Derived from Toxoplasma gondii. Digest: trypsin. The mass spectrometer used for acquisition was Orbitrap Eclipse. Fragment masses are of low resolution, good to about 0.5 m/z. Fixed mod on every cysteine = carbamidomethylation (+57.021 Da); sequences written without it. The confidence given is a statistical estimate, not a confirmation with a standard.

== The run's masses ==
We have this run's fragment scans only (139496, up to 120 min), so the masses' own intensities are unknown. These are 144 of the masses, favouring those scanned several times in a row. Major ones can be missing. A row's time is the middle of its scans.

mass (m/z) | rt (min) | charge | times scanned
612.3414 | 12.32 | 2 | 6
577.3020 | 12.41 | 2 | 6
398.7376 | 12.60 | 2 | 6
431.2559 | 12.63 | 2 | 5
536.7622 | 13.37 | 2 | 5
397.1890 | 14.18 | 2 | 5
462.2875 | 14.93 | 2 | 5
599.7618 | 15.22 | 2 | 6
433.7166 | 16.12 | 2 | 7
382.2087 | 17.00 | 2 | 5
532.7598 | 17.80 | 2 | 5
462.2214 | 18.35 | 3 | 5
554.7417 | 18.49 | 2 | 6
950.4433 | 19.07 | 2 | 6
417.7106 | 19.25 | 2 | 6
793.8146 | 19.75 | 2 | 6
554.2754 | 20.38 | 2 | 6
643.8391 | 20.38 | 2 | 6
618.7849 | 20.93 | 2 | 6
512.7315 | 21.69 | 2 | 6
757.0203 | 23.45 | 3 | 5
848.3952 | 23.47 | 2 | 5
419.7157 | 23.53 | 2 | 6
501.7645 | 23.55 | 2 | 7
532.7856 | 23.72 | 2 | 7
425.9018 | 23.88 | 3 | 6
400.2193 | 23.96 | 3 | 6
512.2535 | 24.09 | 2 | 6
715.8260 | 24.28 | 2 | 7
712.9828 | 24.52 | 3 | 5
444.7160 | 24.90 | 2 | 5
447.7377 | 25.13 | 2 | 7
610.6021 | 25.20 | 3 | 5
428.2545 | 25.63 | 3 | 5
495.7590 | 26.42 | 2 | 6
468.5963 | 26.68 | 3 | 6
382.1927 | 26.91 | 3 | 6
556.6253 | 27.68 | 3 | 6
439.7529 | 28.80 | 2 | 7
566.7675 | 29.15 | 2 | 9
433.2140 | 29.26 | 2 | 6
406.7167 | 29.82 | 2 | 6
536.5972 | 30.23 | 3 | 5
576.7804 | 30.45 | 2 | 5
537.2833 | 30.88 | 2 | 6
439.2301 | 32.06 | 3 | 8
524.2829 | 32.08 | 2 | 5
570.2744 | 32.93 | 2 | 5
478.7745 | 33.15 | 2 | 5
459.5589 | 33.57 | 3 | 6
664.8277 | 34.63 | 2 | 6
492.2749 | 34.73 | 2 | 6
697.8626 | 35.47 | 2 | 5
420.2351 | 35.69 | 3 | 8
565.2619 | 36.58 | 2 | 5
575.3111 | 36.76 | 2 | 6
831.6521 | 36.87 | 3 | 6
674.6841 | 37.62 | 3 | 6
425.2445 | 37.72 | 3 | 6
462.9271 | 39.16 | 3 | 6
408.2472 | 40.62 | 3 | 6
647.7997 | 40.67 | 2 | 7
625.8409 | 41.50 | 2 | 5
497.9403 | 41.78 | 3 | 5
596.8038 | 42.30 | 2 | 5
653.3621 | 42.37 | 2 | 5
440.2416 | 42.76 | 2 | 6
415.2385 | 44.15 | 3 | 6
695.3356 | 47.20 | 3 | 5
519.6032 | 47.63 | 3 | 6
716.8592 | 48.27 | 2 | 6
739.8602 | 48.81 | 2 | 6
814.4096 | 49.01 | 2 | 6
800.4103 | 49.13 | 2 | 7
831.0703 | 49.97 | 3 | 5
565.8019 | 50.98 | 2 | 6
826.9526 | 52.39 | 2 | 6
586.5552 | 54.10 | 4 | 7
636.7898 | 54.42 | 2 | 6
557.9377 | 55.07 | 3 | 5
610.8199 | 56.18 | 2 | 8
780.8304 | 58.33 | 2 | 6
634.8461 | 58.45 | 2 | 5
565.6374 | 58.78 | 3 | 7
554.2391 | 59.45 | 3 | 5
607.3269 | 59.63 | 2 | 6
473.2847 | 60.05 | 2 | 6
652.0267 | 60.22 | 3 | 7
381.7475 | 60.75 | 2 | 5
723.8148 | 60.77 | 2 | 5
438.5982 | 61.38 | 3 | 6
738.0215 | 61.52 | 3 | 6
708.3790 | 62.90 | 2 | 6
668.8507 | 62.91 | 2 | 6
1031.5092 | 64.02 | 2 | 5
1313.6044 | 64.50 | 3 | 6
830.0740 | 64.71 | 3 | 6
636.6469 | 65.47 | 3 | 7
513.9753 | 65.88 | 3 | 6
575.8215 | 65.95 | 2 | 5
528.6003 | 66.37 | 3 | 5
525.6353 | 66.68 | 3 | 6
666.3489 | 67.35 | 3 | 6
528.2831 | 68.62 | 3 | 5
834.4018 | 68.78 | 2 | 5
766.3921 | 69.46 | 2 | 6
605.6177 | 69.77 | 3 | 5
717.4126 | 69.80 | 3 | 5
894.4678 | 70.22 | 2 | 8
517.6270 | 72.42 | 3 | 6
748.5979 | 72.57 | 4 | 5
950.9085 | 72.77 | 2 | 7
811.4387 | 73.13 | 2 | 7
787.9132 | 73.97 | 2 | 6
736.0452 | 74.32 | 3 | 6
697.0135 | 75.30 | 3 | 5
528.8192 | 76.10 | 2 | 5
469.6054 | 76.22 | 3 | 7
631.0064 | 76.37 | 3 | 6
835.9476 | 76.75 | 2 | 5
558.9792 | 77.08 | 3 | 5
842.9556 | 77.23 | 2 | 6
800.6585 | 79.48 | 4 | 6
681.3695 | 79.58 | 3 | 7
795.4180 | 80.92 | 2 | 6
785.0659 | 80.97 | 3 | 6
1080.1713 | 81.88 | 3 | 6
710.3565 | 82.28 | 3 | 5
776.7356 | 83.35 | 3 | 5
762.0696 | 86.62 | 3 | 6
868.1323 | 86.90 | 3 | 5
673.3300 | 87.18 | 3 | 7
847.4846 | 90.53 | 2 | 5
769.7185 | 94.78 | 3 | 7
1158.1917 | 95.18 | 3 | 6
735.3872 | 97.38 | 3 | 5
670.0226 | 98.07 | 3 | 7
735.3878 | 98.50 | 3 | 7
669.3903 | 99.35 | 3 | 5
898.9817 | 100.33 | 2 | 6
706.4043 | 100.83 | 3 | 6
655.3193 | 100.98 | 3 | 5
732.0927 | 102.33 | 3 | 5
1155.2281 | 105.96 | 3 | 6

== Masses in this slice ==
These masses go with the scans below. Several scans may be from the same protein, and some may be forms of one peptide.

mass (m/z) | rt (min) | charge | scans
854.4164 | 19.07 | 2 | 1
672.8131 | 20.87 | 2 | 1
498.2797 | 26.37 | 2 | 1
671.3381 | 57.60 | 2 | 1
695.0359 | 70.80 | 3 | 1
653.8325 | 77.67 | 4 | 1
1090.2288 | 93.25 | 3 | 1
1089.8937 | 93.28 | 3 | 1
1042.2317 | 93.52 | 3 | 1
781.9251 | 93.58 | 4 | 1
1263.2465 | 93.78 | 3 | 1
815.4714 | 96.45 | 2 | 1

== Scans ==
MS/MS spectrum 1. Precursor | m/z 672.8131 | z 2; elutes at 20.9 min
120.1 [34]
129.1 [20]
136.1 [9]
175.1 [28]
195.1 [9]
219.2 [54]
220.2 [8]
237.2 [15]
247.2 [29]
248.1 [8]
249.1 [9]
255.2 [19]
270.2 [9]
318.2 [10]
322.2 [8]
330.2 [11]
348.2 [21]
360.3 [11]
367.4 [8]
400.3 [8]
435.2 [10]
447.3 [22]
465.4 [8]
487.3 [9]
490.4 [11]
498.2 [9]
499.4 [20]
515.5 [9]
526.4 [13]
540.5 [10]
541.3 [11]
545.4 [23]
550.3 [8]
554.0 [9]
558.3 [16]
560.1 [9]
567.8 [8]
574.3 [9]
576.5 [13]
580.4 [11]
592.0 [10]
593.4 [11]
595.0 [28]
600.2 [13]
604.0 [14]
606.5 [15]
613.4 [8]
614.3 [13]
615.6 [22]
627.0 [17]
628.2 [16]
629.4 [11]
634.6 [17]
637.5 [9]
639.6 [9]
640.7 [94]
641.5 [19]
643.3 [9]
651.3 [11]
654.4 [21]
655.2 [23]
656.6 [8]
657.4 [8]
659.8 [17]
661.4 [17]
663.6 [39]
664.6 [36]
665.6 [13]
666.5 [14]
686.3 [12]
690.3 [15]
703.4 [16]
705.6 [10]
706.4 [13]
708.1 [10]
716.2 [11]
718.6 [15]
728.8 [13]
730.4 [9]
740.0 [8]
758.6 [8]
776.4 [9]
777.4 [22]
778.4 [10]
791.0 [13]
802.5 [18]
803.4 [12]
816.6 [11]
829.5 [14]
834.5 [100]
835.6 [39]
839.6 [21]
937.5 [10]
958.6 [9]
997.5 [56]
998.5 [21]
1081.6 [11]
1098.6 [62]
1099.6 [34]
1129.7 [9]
Candidate peptides: {"VFTYGSNESGQR": "99%"}
Fragment assignments: 834.5 (y8), 1098.6 (y10), 997.5 (y9), 219.2 (a2), 835.6 (y8 isotope), 663.6 (parent-H2O 2+), 1099.6 (y10 isotope), 120.1 (imm(F)), 247.2 (b2), 175.1 (y1), 447.3 (y4), 777.4 (y7), 998.5 (y9 isotope), 348.2 (b3), 499.4 (y9 2+), 558.3 (y5-H2O), 690.3 (y6), 360.3 (y3), 330.2 (b3-H2O), 778.4 (y7 isotope), 136.1 (imm(Y)), 550.3 (b5-H2O)

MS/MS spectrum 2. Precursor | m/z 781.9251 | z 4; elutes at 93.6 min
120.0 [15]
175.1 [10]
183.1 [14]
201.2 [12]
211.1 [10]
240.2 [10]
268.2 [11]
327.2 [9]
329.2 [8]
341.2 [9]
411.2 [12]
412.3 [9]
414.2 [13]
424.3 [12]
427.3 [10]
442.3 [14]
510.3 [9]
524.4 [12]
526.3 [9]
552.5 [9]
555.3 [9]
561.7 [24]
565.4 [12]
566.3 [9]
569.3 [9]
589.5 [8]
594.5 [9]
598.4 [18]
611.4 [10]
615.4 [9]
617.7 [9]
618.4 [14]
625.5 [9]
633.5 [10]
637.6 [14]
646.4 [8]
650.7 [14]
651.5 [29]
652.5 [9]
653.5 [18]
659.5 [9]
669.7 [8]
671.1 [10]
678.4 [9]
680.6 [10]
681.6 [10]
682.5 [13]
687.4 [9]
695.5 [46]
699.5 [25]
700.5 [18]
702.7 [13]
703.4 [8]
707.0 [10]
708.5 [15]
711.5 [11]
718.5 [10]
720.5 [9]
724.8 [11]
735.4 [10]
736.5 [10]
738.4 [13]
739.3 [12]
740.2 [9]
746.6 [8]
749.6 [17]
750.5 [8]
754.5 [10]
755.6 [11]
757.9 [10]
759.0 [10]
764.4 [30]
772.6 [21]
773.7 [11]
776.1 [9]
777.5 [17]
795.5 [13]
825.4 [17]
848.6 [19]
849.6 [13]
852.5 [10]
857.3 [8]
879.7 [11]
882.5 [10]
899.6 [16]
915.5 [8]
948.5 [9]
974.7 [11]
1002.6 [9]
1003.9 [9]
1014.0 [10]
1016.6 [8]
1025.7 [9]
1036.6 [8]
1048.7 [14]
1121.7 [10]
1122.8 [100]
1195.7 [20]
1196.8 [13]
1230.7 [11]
Candidate peptides: {"NPQALLASPNDLAVAVGQVAPLSQAPAQQQK": "90%"}
Fragment assignments: 699.5 (y6), 1195.7 (y11), 708.5 (b7), 795.5 (b8), 1196.8 (y11 isotope), 411.2 (b4), 524.4 (b5), 1121.7 (b11), 1002.6 (y20 2+), 776.1 (y15 2+)

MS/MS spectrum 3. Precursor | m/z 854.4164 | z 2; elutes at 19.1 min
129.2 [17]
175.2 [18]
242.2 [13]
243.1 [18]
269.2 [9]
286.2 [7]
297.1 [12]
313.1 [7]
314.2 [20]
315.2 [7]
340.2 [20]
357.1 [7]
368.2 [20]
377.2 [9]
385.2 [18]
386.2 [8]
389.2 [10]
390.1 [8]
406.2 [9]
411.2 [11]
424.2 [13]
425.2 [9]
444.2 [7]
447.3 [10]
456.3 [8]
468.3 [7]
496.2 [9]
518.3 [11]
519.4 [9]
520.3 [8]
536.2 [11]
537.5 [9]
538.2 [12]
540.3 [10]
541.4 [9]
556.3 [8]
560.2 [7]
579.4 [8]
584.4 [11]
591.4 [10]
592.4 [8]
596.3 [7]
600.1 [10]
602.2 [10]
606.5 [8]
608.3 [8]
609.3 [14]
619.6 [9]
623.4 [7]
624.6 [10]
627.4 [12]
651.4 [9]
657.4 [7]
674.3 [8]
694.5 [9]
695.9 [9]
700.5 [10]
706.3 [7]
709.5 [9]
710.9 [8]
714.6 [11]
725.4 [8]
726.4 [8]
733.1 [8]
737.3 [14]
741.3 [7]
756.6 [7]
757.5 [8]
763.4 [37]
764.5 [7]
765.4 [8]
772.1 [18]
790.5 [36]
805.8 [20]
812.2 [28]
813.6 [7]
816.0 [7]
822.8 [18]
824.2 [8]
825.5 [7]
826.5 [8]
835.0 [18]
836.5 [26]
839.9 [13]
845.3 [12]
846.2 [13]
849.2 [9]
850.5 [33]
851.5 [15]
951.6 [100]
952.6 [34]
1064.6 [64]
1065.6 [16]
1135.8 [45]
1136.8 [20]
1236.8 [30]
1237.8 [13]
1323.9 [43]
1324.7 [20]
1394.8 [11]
Candidate peptides: {"AAGNASTAITSGSTAGASGR": "99%"}
Fragment assignments: 951.6 (y11), 1064.6 (y12), 1135.8 (y13), 1323.9 (y15), 763.4 (y9), 952.6 (y11 isotope), 850.5 (y10), 1236.8 (y14), 368.2 (b5-NH3), 1136.8 (y13 isotope), 1324.7 (y15 isotope), 314.2 (b4), 175.2 (y1), 385.2 (b5), 1065.6 (y12 isotope), 851.5 (y10 isotope), 1237.8 (y14 isotope), 297.1 (b4-NH3), 627.4 (b8-NH3), 1394.8 (y16), 518.3 (y6), 447.3 (y5), 556.3 (b7-NH3), 757.5 (b9), 764.5 (y9 isotope), 286.2 (a4), 444.2 (a6), 357.1 (a5), 706.3 (y8)

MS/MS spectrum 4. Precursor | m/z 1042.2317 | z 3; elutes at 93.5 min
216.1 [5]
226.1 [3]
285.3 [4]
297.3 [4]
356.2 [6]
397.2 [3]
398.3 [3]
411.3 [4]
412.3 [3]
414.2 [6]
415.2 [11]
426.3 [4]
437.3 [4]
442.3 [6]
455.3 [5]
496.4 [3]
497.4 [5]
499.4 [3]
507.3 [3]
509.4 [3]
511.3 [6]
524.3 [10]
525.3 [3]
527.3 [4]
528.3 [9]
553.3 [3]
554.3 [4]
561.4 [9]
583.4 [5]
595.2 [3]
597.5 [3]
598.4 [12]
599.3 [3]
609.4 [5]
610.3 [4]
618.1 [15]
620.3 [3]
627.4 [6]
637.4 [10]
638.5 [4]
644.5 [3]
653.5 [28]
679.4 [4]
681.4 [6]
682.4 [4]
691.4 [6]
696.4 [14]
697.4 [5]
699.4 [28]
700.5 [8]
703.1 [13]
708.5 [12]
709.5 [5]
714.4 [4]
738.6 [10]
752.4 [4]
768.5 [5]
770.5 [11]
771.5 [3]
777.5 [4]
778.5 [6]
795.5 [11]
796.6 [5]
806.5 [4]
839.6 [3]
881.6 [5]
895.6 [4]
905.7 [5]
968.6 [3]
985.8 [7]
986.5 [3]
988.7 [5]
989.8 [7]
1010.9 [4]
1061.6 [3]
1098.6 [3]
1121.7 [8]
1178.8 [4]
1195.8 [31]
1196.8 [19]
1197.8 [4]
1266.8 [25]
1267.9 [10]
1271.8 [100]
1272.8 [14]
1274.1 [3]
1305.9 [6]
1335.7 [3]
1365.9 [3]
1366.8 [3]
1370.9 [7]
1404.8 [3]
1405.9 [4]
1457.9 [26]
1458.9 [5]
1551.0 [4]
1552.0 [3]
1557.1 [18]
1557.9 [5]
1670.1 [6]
The same neutral mass as scan 2, in a different charge state and at about the same time. Recurring here: that scan's b4, b5, b7, b8, b11, y6 and y11.
Candidate peptides: {"NPQALLASPNDLAVAVGQVAPLSQAPAQQQK": "99%"}
Fragment assignments: 1195.8 (y11), 653.5 (b13 2+), 699.4 (y6), 1266.8 (y12), 1196.8 (y11 isotope), 618.1 (b12 2+), 703.1 (b14 2+), 708.5 (b7), 598.4 (y11 2+), 795.5 (b8), 770.5 (y7), 637.4 (b6), 1267.9 (y12 isotope), 524.3 (b5), 738.6 (b15 2+), 561.4 (b11 2+), 700.5 (y6 isotope), 1121.7 (b11), 778.5 (b8-NH3), 681.4 (y6-H2O), 691.4 (b7-NH3), 1305.9 (b13), 796.6 (b8 isotope), 709.5 (b7 isotope), 638.5 (b6 isotope), 411.3 (b4), 777.5 (b8-H2O), 1551.0 (y15), 1552.0 (y15 isotope), 507.3 (b5-NH3), 968.6 (y9-NH3), 771.5 (y7 isotope), 1365.9 (y13), 1404.8 (b14), 1366.8 (y13 isotope), 496.4 (a5), 525.3 (b5 isotope), 1098.6 (y10)

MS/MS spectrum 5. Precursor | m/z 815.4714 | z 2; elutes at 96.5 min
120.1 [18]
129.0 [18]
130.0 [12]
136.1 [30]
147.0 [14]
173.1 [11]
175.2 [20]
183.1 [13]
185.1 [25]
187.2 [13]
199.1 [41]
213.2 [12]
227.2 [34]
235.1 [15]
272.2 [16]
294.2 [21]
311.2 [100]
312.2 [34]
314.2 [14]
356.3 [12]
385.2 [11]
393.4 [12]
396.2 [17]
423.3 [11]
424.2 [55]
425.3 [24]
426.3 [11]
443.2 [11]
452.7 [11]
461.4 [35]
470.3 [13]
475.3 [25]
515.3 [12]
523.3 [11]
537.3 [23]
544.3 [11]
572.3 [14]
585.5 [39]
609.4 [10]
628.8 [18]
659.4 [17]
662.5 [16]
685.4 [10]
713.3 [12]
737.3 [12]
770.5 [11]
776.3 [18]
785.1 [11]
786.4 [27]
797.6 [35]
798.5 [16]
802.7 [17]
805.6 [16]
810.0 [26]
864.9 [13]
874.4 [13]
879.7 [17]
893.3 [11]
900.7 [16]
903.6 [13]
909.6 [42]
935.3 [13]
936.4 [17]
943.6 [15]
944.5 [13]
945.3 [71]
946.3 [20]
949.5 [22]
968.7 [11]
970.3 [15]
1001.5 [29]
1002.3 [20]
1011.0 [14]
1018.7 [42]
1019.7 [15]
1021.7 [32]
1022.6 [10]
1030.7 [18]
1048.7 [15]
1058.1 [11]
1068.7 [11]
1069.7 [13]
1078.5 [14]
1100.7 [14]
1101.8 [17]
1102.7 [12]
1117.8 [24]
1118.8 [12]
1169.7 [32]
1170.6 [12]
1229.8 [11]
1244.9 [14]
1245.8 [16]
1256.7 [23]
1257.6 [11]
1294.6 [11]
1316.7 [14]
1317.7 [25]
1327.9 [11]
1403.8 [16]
Candidate peptides: {"LVTAQVDQLFQVLR": "90%"}
Fragment assignments: 1018.7 (y8), 185.1 (a2), 1117.8 (y9), 175.2 (y1), 120.1 (imm(F)), 662.5 (y5), 1245.8 (y10), 1019.7 (y8 isotope), 1316.7 (y11), 314.2 (b3), 903.6 (y7), 213.2 (b2), 1118.8 (y9 isotope), 515.3 (y4), 968.7 (b9), 385.2 (b4)

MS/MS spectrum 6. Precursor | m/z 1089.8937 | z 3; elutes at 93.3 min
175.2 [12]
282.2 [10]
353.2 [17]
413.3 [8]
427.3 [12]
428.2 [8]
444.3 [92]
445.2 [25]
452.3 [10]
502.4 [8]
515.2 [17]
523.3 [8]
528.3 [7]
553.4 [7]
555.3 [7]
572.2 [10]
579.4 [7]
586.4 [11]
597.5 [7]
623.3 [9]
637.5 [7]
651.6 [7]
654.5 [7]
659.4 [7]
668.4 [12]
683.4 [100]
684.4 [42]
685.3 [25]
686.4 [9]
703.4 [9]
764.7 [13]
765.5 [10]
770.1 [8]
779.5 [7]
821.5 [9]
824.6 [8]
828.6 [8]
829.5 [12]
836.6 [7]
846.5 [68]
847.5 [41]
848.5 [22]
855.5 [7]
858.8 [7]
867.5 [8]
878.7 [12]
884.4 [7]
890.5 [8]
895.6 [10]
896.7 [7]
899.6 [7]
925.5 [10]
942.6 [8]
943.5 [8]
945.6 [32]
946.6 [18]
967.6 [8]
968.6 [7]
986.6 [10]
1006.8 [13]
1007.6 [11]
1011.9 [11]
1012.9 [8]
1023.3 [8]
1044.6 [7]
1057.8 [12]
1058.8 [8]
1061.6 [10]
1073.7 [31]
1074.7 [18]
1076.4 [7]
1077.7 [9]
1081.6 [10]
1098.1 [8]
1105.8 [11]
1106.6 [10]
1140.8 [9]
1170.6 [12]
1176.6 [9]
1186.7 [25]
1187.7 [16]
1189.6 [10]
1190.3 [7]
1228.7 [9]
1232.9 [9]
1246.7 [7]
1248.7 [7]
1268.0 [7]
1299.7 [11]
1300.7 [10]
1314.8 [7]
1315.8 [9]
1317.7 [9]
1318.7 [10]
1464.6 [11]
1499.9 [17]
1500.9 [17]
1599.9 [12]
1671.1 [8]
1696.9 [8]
Candidate peptides: {"GSEQTSLGSLSQAAPLAAVGQQLQVYPAAPGDR": "90%"}
Fragment assignments: 683.4 (y7), 444.3 (y4), 846.5 (y8), 684.4 (y7 isotope), 945.6 (y9), 1073.7 (y10), 1186.7 (y11), 445.2 (y4 isotope), 1074.7 (y10 isotope), 946.6 (y9 isotope), 1499.9 (y14), 515.2 (y5), 1500.9 (y14 isotope), 1187.7 (y11 isotope), 764.7 (b16 2+), 175.2 (y1), 829.5 (y8-NH3 or b9-H2O), 427.3 (y4-NH3), 586.4 (y6), 1299.7 (b14-H2O), 1011.9 (y20 2+), 1300.7 (b14-H2O isotope), 572.2 (b6-H2O), 1317.7 (b14), 1228.7 (b13-H2O), 703.4 (b7), 942.6 (b10-H2O), 1098.1 (b23 2+), 828.6 (y8-H2O), 1314.8 (y12), 1246.7 (b13)

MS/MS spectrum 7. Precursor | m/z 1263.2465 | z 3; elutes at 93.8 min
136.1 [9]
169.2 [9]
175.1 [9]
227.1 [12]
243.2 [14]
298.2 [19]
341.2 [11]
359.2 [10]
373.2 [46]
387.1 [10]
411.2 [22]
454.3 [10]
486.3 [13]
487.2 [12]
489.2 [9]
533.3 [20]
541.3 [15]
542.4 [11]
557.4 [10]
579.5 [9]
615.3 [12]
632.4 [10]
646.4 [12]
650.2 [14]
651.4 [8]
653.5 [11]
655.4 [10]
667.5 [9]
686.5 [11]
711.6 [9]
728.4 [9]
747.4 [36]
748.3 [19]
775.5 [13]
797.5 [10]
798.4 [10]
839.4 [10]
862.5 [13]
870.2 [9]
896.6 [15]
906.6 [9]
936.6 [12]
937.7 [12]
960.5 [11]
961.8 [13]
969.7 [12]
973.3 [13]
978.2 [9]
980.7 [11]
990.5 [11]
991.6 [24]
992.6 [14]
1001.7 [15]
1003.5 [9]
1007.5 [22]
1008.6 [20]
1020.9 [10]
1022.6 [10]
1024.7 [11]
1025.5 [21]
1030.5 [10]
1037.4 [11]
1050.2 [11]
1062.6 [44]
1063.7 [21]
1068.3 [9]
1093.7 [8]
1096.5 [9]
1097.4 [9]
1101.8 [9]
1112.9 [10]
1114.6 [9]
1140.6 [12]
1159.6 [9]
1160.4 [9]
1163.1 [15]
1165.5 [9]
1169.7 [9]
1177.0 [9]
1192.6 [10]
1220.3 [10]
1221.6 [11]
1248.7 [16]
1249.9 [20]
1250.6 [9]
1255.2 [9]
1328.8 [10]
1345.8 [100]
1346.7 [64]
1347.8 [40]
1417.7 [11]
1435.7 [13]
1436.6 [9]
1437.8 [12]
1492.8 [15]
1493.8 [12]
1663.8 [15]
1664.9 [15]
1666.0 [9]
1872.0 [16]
Candidate peptides: {"APELPAAM(+15.99)VECSYPFNQTTGNFPSVAEDTLCPTR at M+1": "95%"}
Fragment assignments: 1345.8 (y12), 1346.7 (y12 isotope), 373.2 (y3), 1062.6 (y9 or b19 2+), 747.4 (y6), 991.6 (y8), 1007.5 (b10-H2O), 411.2 (b4), 1025.5 (b10), 533.3 (y4), 298.2 (b3), 748.3 (y6 isotope), 1248.7 (y11), 896.6 (b9), 1663.8 (y15), 1492.8 (y13), 1664.9 (y15 isotope), 992.6 (y8 isotope), 862.5 (y7), 1435.7 (b13), 961.8 (b17 2+), 1493.8 (y13 isotope), 646.4 (y5), 1221.6 (b22 2+), 1417.7 (b13-H2O), 797.5 (b8), 632.4 (b7-H2O), 579.5 (b6), 175.1 (y1), 1436.6 (b13 isotope), 169.2 (b2), 136.1 (imm(Y))

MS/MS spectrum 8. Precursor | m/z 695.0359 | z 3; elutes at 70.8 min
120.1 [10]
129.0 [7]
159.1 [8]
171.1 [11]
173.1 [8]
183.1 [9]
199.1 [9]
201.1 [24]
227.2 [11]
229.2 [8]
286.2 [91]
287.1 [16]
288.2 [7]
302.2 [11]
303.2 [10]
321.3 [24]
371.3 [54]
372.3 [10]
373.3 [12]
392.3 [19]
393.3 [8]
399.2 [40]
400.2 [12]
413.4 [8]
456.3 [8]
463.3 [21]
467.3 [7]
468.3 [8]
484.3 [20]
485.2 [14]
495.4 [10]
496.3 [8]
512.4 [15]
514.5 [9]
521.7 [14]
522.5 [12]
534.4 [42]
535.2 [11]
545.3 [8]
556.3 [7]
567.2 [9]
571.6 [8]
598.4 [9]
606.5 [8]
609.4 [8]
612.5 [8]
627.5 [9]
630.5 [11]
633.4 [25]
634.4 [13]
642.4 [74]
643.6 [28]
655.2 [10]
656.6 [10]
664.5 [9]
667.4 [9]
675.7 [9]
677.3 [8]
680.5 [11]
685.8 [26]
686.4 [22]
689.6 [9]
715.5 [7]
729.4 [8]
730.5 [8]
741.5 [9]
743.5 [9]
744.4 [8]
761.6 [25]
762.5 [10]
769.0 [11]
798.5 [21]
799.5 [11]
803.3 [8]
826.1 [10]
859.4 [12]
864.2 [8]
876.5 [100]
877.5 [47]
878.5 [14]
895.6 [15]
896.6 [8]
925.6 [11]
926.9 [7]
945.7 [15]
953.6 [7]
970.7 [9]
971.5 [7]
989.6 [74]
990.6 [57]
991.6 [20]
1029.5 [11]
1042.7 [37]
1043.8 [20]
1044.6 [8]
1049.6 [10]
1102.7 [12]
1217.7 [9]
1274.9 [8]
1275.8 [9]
Candidate peptides: {"VGQGVVAGTGGSAPFGVPLQER": "90%"}
Fragment assignments: 286.2 (y2-H2O), 642.4 (y5), 371.3 (y6 2+), 1042.7 (y9), 798.5 (y7), 1043.8 (y9 isotope), 512.4 (b13-H2O 2+ or a6), 945.7 (y8), 799.5 (y7 isotope), 120.1 (imm(F)), 970.7 (b12), 741.5 (y6), 545.3 (y4), 953.6 (b12-NH3), 129.0 (a2)

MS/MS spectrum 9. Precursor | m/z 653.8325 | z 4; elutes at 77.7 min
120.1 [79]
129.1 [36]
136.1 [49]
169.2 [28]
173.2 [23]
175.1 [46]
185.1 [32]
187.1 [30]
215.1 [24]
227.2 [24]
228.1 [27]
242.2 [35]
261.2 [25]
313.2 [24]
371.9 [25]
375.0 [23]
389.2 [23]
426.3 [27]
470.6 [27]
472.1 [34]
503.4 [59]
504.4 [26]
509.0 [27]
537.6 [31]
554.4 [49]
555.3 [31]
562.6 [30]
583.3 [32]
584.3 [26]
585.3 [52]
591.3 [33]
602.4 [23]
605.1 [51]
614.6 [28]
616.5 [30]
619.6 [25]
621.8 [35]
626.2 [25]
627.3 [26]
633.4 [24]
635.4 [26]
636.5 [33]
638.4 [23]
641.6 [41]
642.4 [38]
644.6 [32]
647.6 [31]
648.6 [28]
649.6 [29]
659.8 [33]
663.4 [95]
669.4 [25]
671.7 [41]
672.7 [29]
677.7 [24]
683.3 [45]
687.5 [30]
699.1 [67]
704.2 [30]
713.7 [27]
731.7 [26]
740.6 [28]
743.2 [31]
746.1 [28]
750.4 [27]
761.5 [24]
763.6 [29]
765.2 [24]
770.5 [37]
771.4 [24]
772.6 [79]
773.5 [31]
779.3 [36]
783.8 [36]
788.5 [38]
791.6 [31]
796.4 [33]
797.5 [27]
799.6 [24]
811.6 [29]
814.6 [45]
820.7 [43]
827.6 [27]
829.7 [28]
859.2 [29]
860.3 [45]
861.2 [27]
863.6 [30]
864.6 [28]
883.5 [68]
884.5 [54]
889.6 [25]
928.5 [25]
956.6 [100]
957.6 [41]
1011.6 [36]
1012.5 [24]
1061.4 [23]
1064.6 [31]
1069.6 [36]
Candidate peptides: {"ARDEIGQGEIFASNLQSEIHELR": "99%"}
Fragment assignments: 663.4 (y11 2+), 120.1 (imm(F)), 772.6 (y13 2+), 883.5 (y7), 699.1 (y12 2+), 585.3 (b5), 554.4 (y4), 175.1 (y1), 770.5 (b7), 1069.6 (b10), 1011.6 (y8), 796.4 (y6), 644.6 (b12 2+), 228.1 (b2), 635.4 (b12-H2O 2+), 928.5 (a9), 1012.5 (y8 isotope)

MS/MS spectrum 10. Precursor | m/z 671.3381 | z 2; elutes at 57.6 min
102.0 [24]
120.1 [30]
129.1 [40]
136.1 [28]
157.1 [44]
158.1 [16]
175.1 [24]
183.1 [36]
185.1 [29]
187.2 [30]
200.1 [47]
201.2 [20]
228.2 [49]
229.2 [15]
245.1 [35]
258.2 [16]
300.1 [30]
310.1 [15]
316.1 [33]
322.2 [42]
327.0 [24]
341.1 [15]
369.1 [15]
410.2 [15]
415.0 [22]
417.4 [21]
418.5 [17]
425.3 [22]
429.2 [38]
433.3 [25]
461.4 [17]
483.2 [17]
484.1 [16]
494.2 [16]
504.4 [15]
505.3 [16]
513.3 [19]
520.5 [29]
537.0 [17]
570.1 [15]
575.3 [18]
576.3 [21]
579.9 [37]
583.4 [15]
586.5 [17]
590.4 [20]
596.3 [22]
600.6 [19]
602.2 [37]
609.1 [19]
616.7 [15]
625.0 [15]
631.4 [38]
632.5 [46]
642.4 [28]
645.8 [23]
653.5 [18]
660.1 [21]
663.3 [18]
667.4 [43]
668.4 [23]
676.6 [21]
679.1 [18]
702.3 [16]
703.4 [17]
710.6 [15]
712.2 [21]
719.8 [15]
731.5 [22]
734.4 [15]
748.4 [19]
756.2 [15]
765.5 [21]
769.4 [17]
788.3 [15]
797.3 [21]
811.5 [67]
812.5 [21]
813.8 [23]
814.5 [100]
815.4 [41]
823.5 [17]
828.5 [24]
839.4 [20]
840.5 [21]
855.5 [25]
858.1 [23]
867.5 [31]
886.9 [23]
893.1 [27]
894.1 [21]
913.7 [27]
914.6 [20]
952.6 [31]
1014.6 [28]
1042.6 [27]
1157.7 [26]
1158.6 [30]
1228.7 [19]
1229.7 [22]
Candidate peptides: {"LADEVFFSSQAK": "99%"}
Fragment assignments: 814.5 (y7), 200.1 (y2-H2O), 157.1 (a2), 667.4 (y6), 815.4 (y7 isotope), 129.1 (y1-H2O), 429.2 (b4), 300.1 (b3), 120.1 (imm(F)), 520.5 (y5), 185.1 (b2), 913.7 (y8), 1042.6 (y9), 1157.7 (y10), 433.3 (y4), 668.4 (y6 isotope), 914.6 (y8 isotope), 1228.7 (y11)

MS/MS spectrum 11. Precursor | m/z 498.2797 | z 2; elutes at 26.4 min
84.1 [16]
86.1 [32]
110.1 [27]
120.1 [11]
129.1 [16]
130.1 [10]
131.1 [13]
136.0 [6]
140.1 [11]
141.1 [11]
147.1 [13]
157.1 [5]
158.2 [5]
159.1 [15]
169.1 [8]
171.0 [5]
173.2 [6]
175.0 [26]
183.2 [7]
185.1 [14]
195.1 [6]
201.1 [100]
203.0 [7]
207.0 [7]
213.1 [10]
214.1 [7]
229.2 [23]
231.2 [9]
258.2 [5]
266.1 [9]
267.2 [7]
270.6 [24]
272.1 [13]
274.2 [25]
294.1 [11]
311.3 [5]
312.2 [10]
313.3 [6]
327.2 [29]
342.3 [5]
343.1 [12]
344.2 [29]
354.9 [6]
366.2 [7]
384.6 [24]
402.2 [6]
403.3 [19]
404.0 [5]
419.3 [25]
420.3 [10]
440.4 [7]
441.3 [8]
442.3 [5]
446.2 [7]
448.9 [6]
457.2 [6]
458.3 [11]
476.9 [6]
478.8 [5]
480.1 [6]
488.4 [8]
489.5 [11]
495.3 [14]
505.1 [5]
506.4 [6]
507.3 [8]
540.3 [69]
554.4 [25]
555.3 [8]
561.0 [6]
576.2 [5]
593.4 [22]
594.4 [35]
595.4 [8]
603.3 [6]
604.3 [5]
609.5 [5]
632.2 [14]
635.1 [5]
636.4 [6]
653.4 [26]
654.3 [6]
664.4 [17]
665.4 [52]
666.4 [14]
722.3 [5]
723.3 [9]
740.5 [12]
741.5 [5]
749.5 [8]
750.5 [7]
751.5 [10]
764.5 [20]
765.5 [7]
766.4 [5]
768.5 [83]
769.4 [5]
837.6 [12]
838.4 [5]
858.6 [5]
Candidate peptides: {"SAPSVPNPVK": "99%"}
Fragment assignments: 653.4 (y6 or b7), 554.4 (y5), 419.3 (y8 2+), 229.2 (y2-NH3), 129.1 (y1-H2O), 159.1 (b2), 147.1 (y1), 131.1 (a2), 837.6 (y8), 343.1 (b4 or y3), 740.5 (y7), 489.5 (parent-H2O 2+), 555.3 (y5 isotope), 457.2 (y4), 741.5 (y7 isotope), 838.4 (y8 isotope)

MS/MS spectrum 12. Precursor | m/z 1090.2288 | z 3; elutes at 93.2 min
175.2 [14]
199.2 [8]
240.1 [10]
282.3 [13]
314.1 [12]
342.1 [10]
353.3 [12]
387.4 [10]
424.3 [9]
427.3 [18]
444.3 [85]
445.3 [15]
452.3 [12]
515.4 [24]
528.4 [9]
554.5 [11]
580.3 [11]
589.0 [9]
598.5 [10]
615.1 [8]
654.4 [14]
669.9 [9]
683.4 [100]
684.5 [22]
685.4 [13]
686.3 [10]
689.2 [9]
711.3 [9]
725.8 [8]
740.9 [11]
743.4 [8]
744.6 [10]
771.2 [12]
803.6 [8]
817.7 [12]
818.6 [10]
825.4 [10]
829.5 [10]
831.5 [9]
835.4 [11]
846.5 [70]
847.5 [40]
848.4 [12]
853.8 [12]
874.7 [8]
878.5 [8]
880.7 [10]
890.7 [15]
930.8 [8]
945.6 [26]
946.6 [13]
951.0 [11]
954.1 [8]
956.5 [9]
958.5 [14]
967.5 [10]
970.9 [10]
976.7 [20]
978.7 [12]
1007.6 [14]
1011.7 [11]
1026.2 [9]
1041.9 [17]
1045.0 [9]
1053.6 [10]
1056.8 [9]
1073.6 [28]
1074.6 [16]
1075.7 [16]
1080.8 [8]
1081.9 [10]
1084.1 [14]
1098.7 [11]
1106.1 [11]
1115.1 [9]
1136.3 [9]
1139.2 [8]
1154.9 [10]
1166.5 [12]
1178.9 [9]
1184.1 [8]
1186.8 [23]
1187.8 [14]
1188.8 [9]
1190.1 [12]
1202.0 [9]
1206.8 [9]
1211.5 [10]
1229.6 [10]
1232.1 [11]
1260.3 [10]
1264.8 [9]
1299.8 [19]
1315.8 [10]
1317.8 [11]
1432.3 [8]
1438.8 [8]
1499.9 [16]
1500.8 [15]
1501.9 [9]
Candidate peptides: {"GSEQTSLGSLSQAAPLAAVGQQLQVYPAAPGDR at M+1": "65%", "GSEQTSLGSLSQAAPLAAVGQQ(+0.98)LQVYPAAPGDR": "15%", "GSEQTSLGSLSQAAPLAAVGQQLQ(+0.98)VYPAAPGDR": "5%"}
The extra dalton could be deamidation or an isotope peak.
Fragment assignments (top candidate): 683.4 (y7), 444.3 (y4), 846.5 (y8), 1073.6 (y10), 945.6 (y9), 515.4 (y5), 1186.8 (y11), 684.5 (y7 isotope), 427.3 (y4-NH3), 1041.9 (b22 2+), 1499.9 (y14), 1074.6 (y10 isotope), 445.3 (y4 isotope), 1500.8 (y14 isotope), 1187.8 (y11 isotope), 1084.1 (parent-H2O 3+), 175.2 (y1), 946.6 (y9 isotope), 1011.7 (y20 2+), 829.5 (b9-H2O or y8-NH3), 1154.9 (y23 2+), 1229.6 (b13-NH3), 743.4 (b8-NH3)

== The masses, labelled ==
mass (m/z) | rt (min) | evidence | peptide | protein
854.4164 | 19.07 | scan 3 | AAGNASTAITSGSTAGASGR | Regulator of chromosome condensation (RCC1) repeat-containing protein (A0A125YQT3)
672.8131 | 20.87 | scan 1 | VFTYGSNESGQR | Regulator of chromosome condensation (RCC1) repeat-containing protein (A0A125YQT3)
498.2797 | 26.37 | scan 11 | SAPSVPNPVK | Regulator of chromosome condensation (RCC1) repeat-containing protein (A0A125YQT3)
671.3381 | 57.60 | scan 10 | LADEVFFSSQAK | Regulator of chromosome condensation (RCC1) repeat-containing protein (A0A125YQT3)
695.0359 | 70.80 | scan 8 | VGQGVVAGTGGSAPFGVPLQER | Regulator of chromosome condensation (RCC1) repeat-containing protein (A0A125YQT3)
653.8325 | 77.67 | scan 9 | ARDEIGQGEIFASNLQSEIHELR | Regulator of chromosome condensation (RCC1) repeat-containing protein (A0A125YQT3)
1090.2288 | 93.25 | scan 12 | GSEQTSLGSLSQAAPLAAVGQQLQVYPAAPGDR at M+1 (uncertain) | Regulator of chromosome condensation (RCC1) repeat-containing protein (A0A125YQT3)
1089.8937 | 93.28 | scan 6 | GSEQTSLGSLSQAAPLAAVGQQLQVYPAAPGDR | Regulator of chromosome condensation (RCC1) repeat-containing protein (A0A125YQT3)
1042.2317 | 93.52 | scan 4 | NPQALLASPNDLAVAVGQVAPLSQAPAQQQK | Regulator of chromosome condensation (RCC1) repeat-containing protein (A0A125YQT3)
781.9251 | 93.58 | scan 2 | NPQALLASPNDLAVAVGQVAPLSQAPAQQQK | Regulator of chromosome condensation (RCC1) repeat-containing protein (A0A125YQT3)
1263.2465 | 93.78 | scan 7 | APELPAAM(+15.99)VECSYPFNQTTGNFPSVAEDTLCPTR at M+1 | Regulator of chromosome condensation (RCC1) repeat-containing protein (A0A125YQT3)
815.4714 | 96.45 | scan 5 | LVTAQVDQLFQVLR | Regulator of chromosome condensation (RCC1) repeat-containing protein (A0A125YQT3)

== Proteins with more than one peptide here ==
- Scans 1, 2, 3, 4, 5, 6, 7, 8, 9, 10, 11 and 12: 10 peptides of Regulator of chromosome condensation (RCC1) repeat-containing protein (TGME49_280770, A0A125YQT3). These scans cover residues 182-215, 341-352, 364-375, 691-700, 757-776, 998-1028, 1049-1103, 1463-1485 and 1663-1676 of its 1933 residues.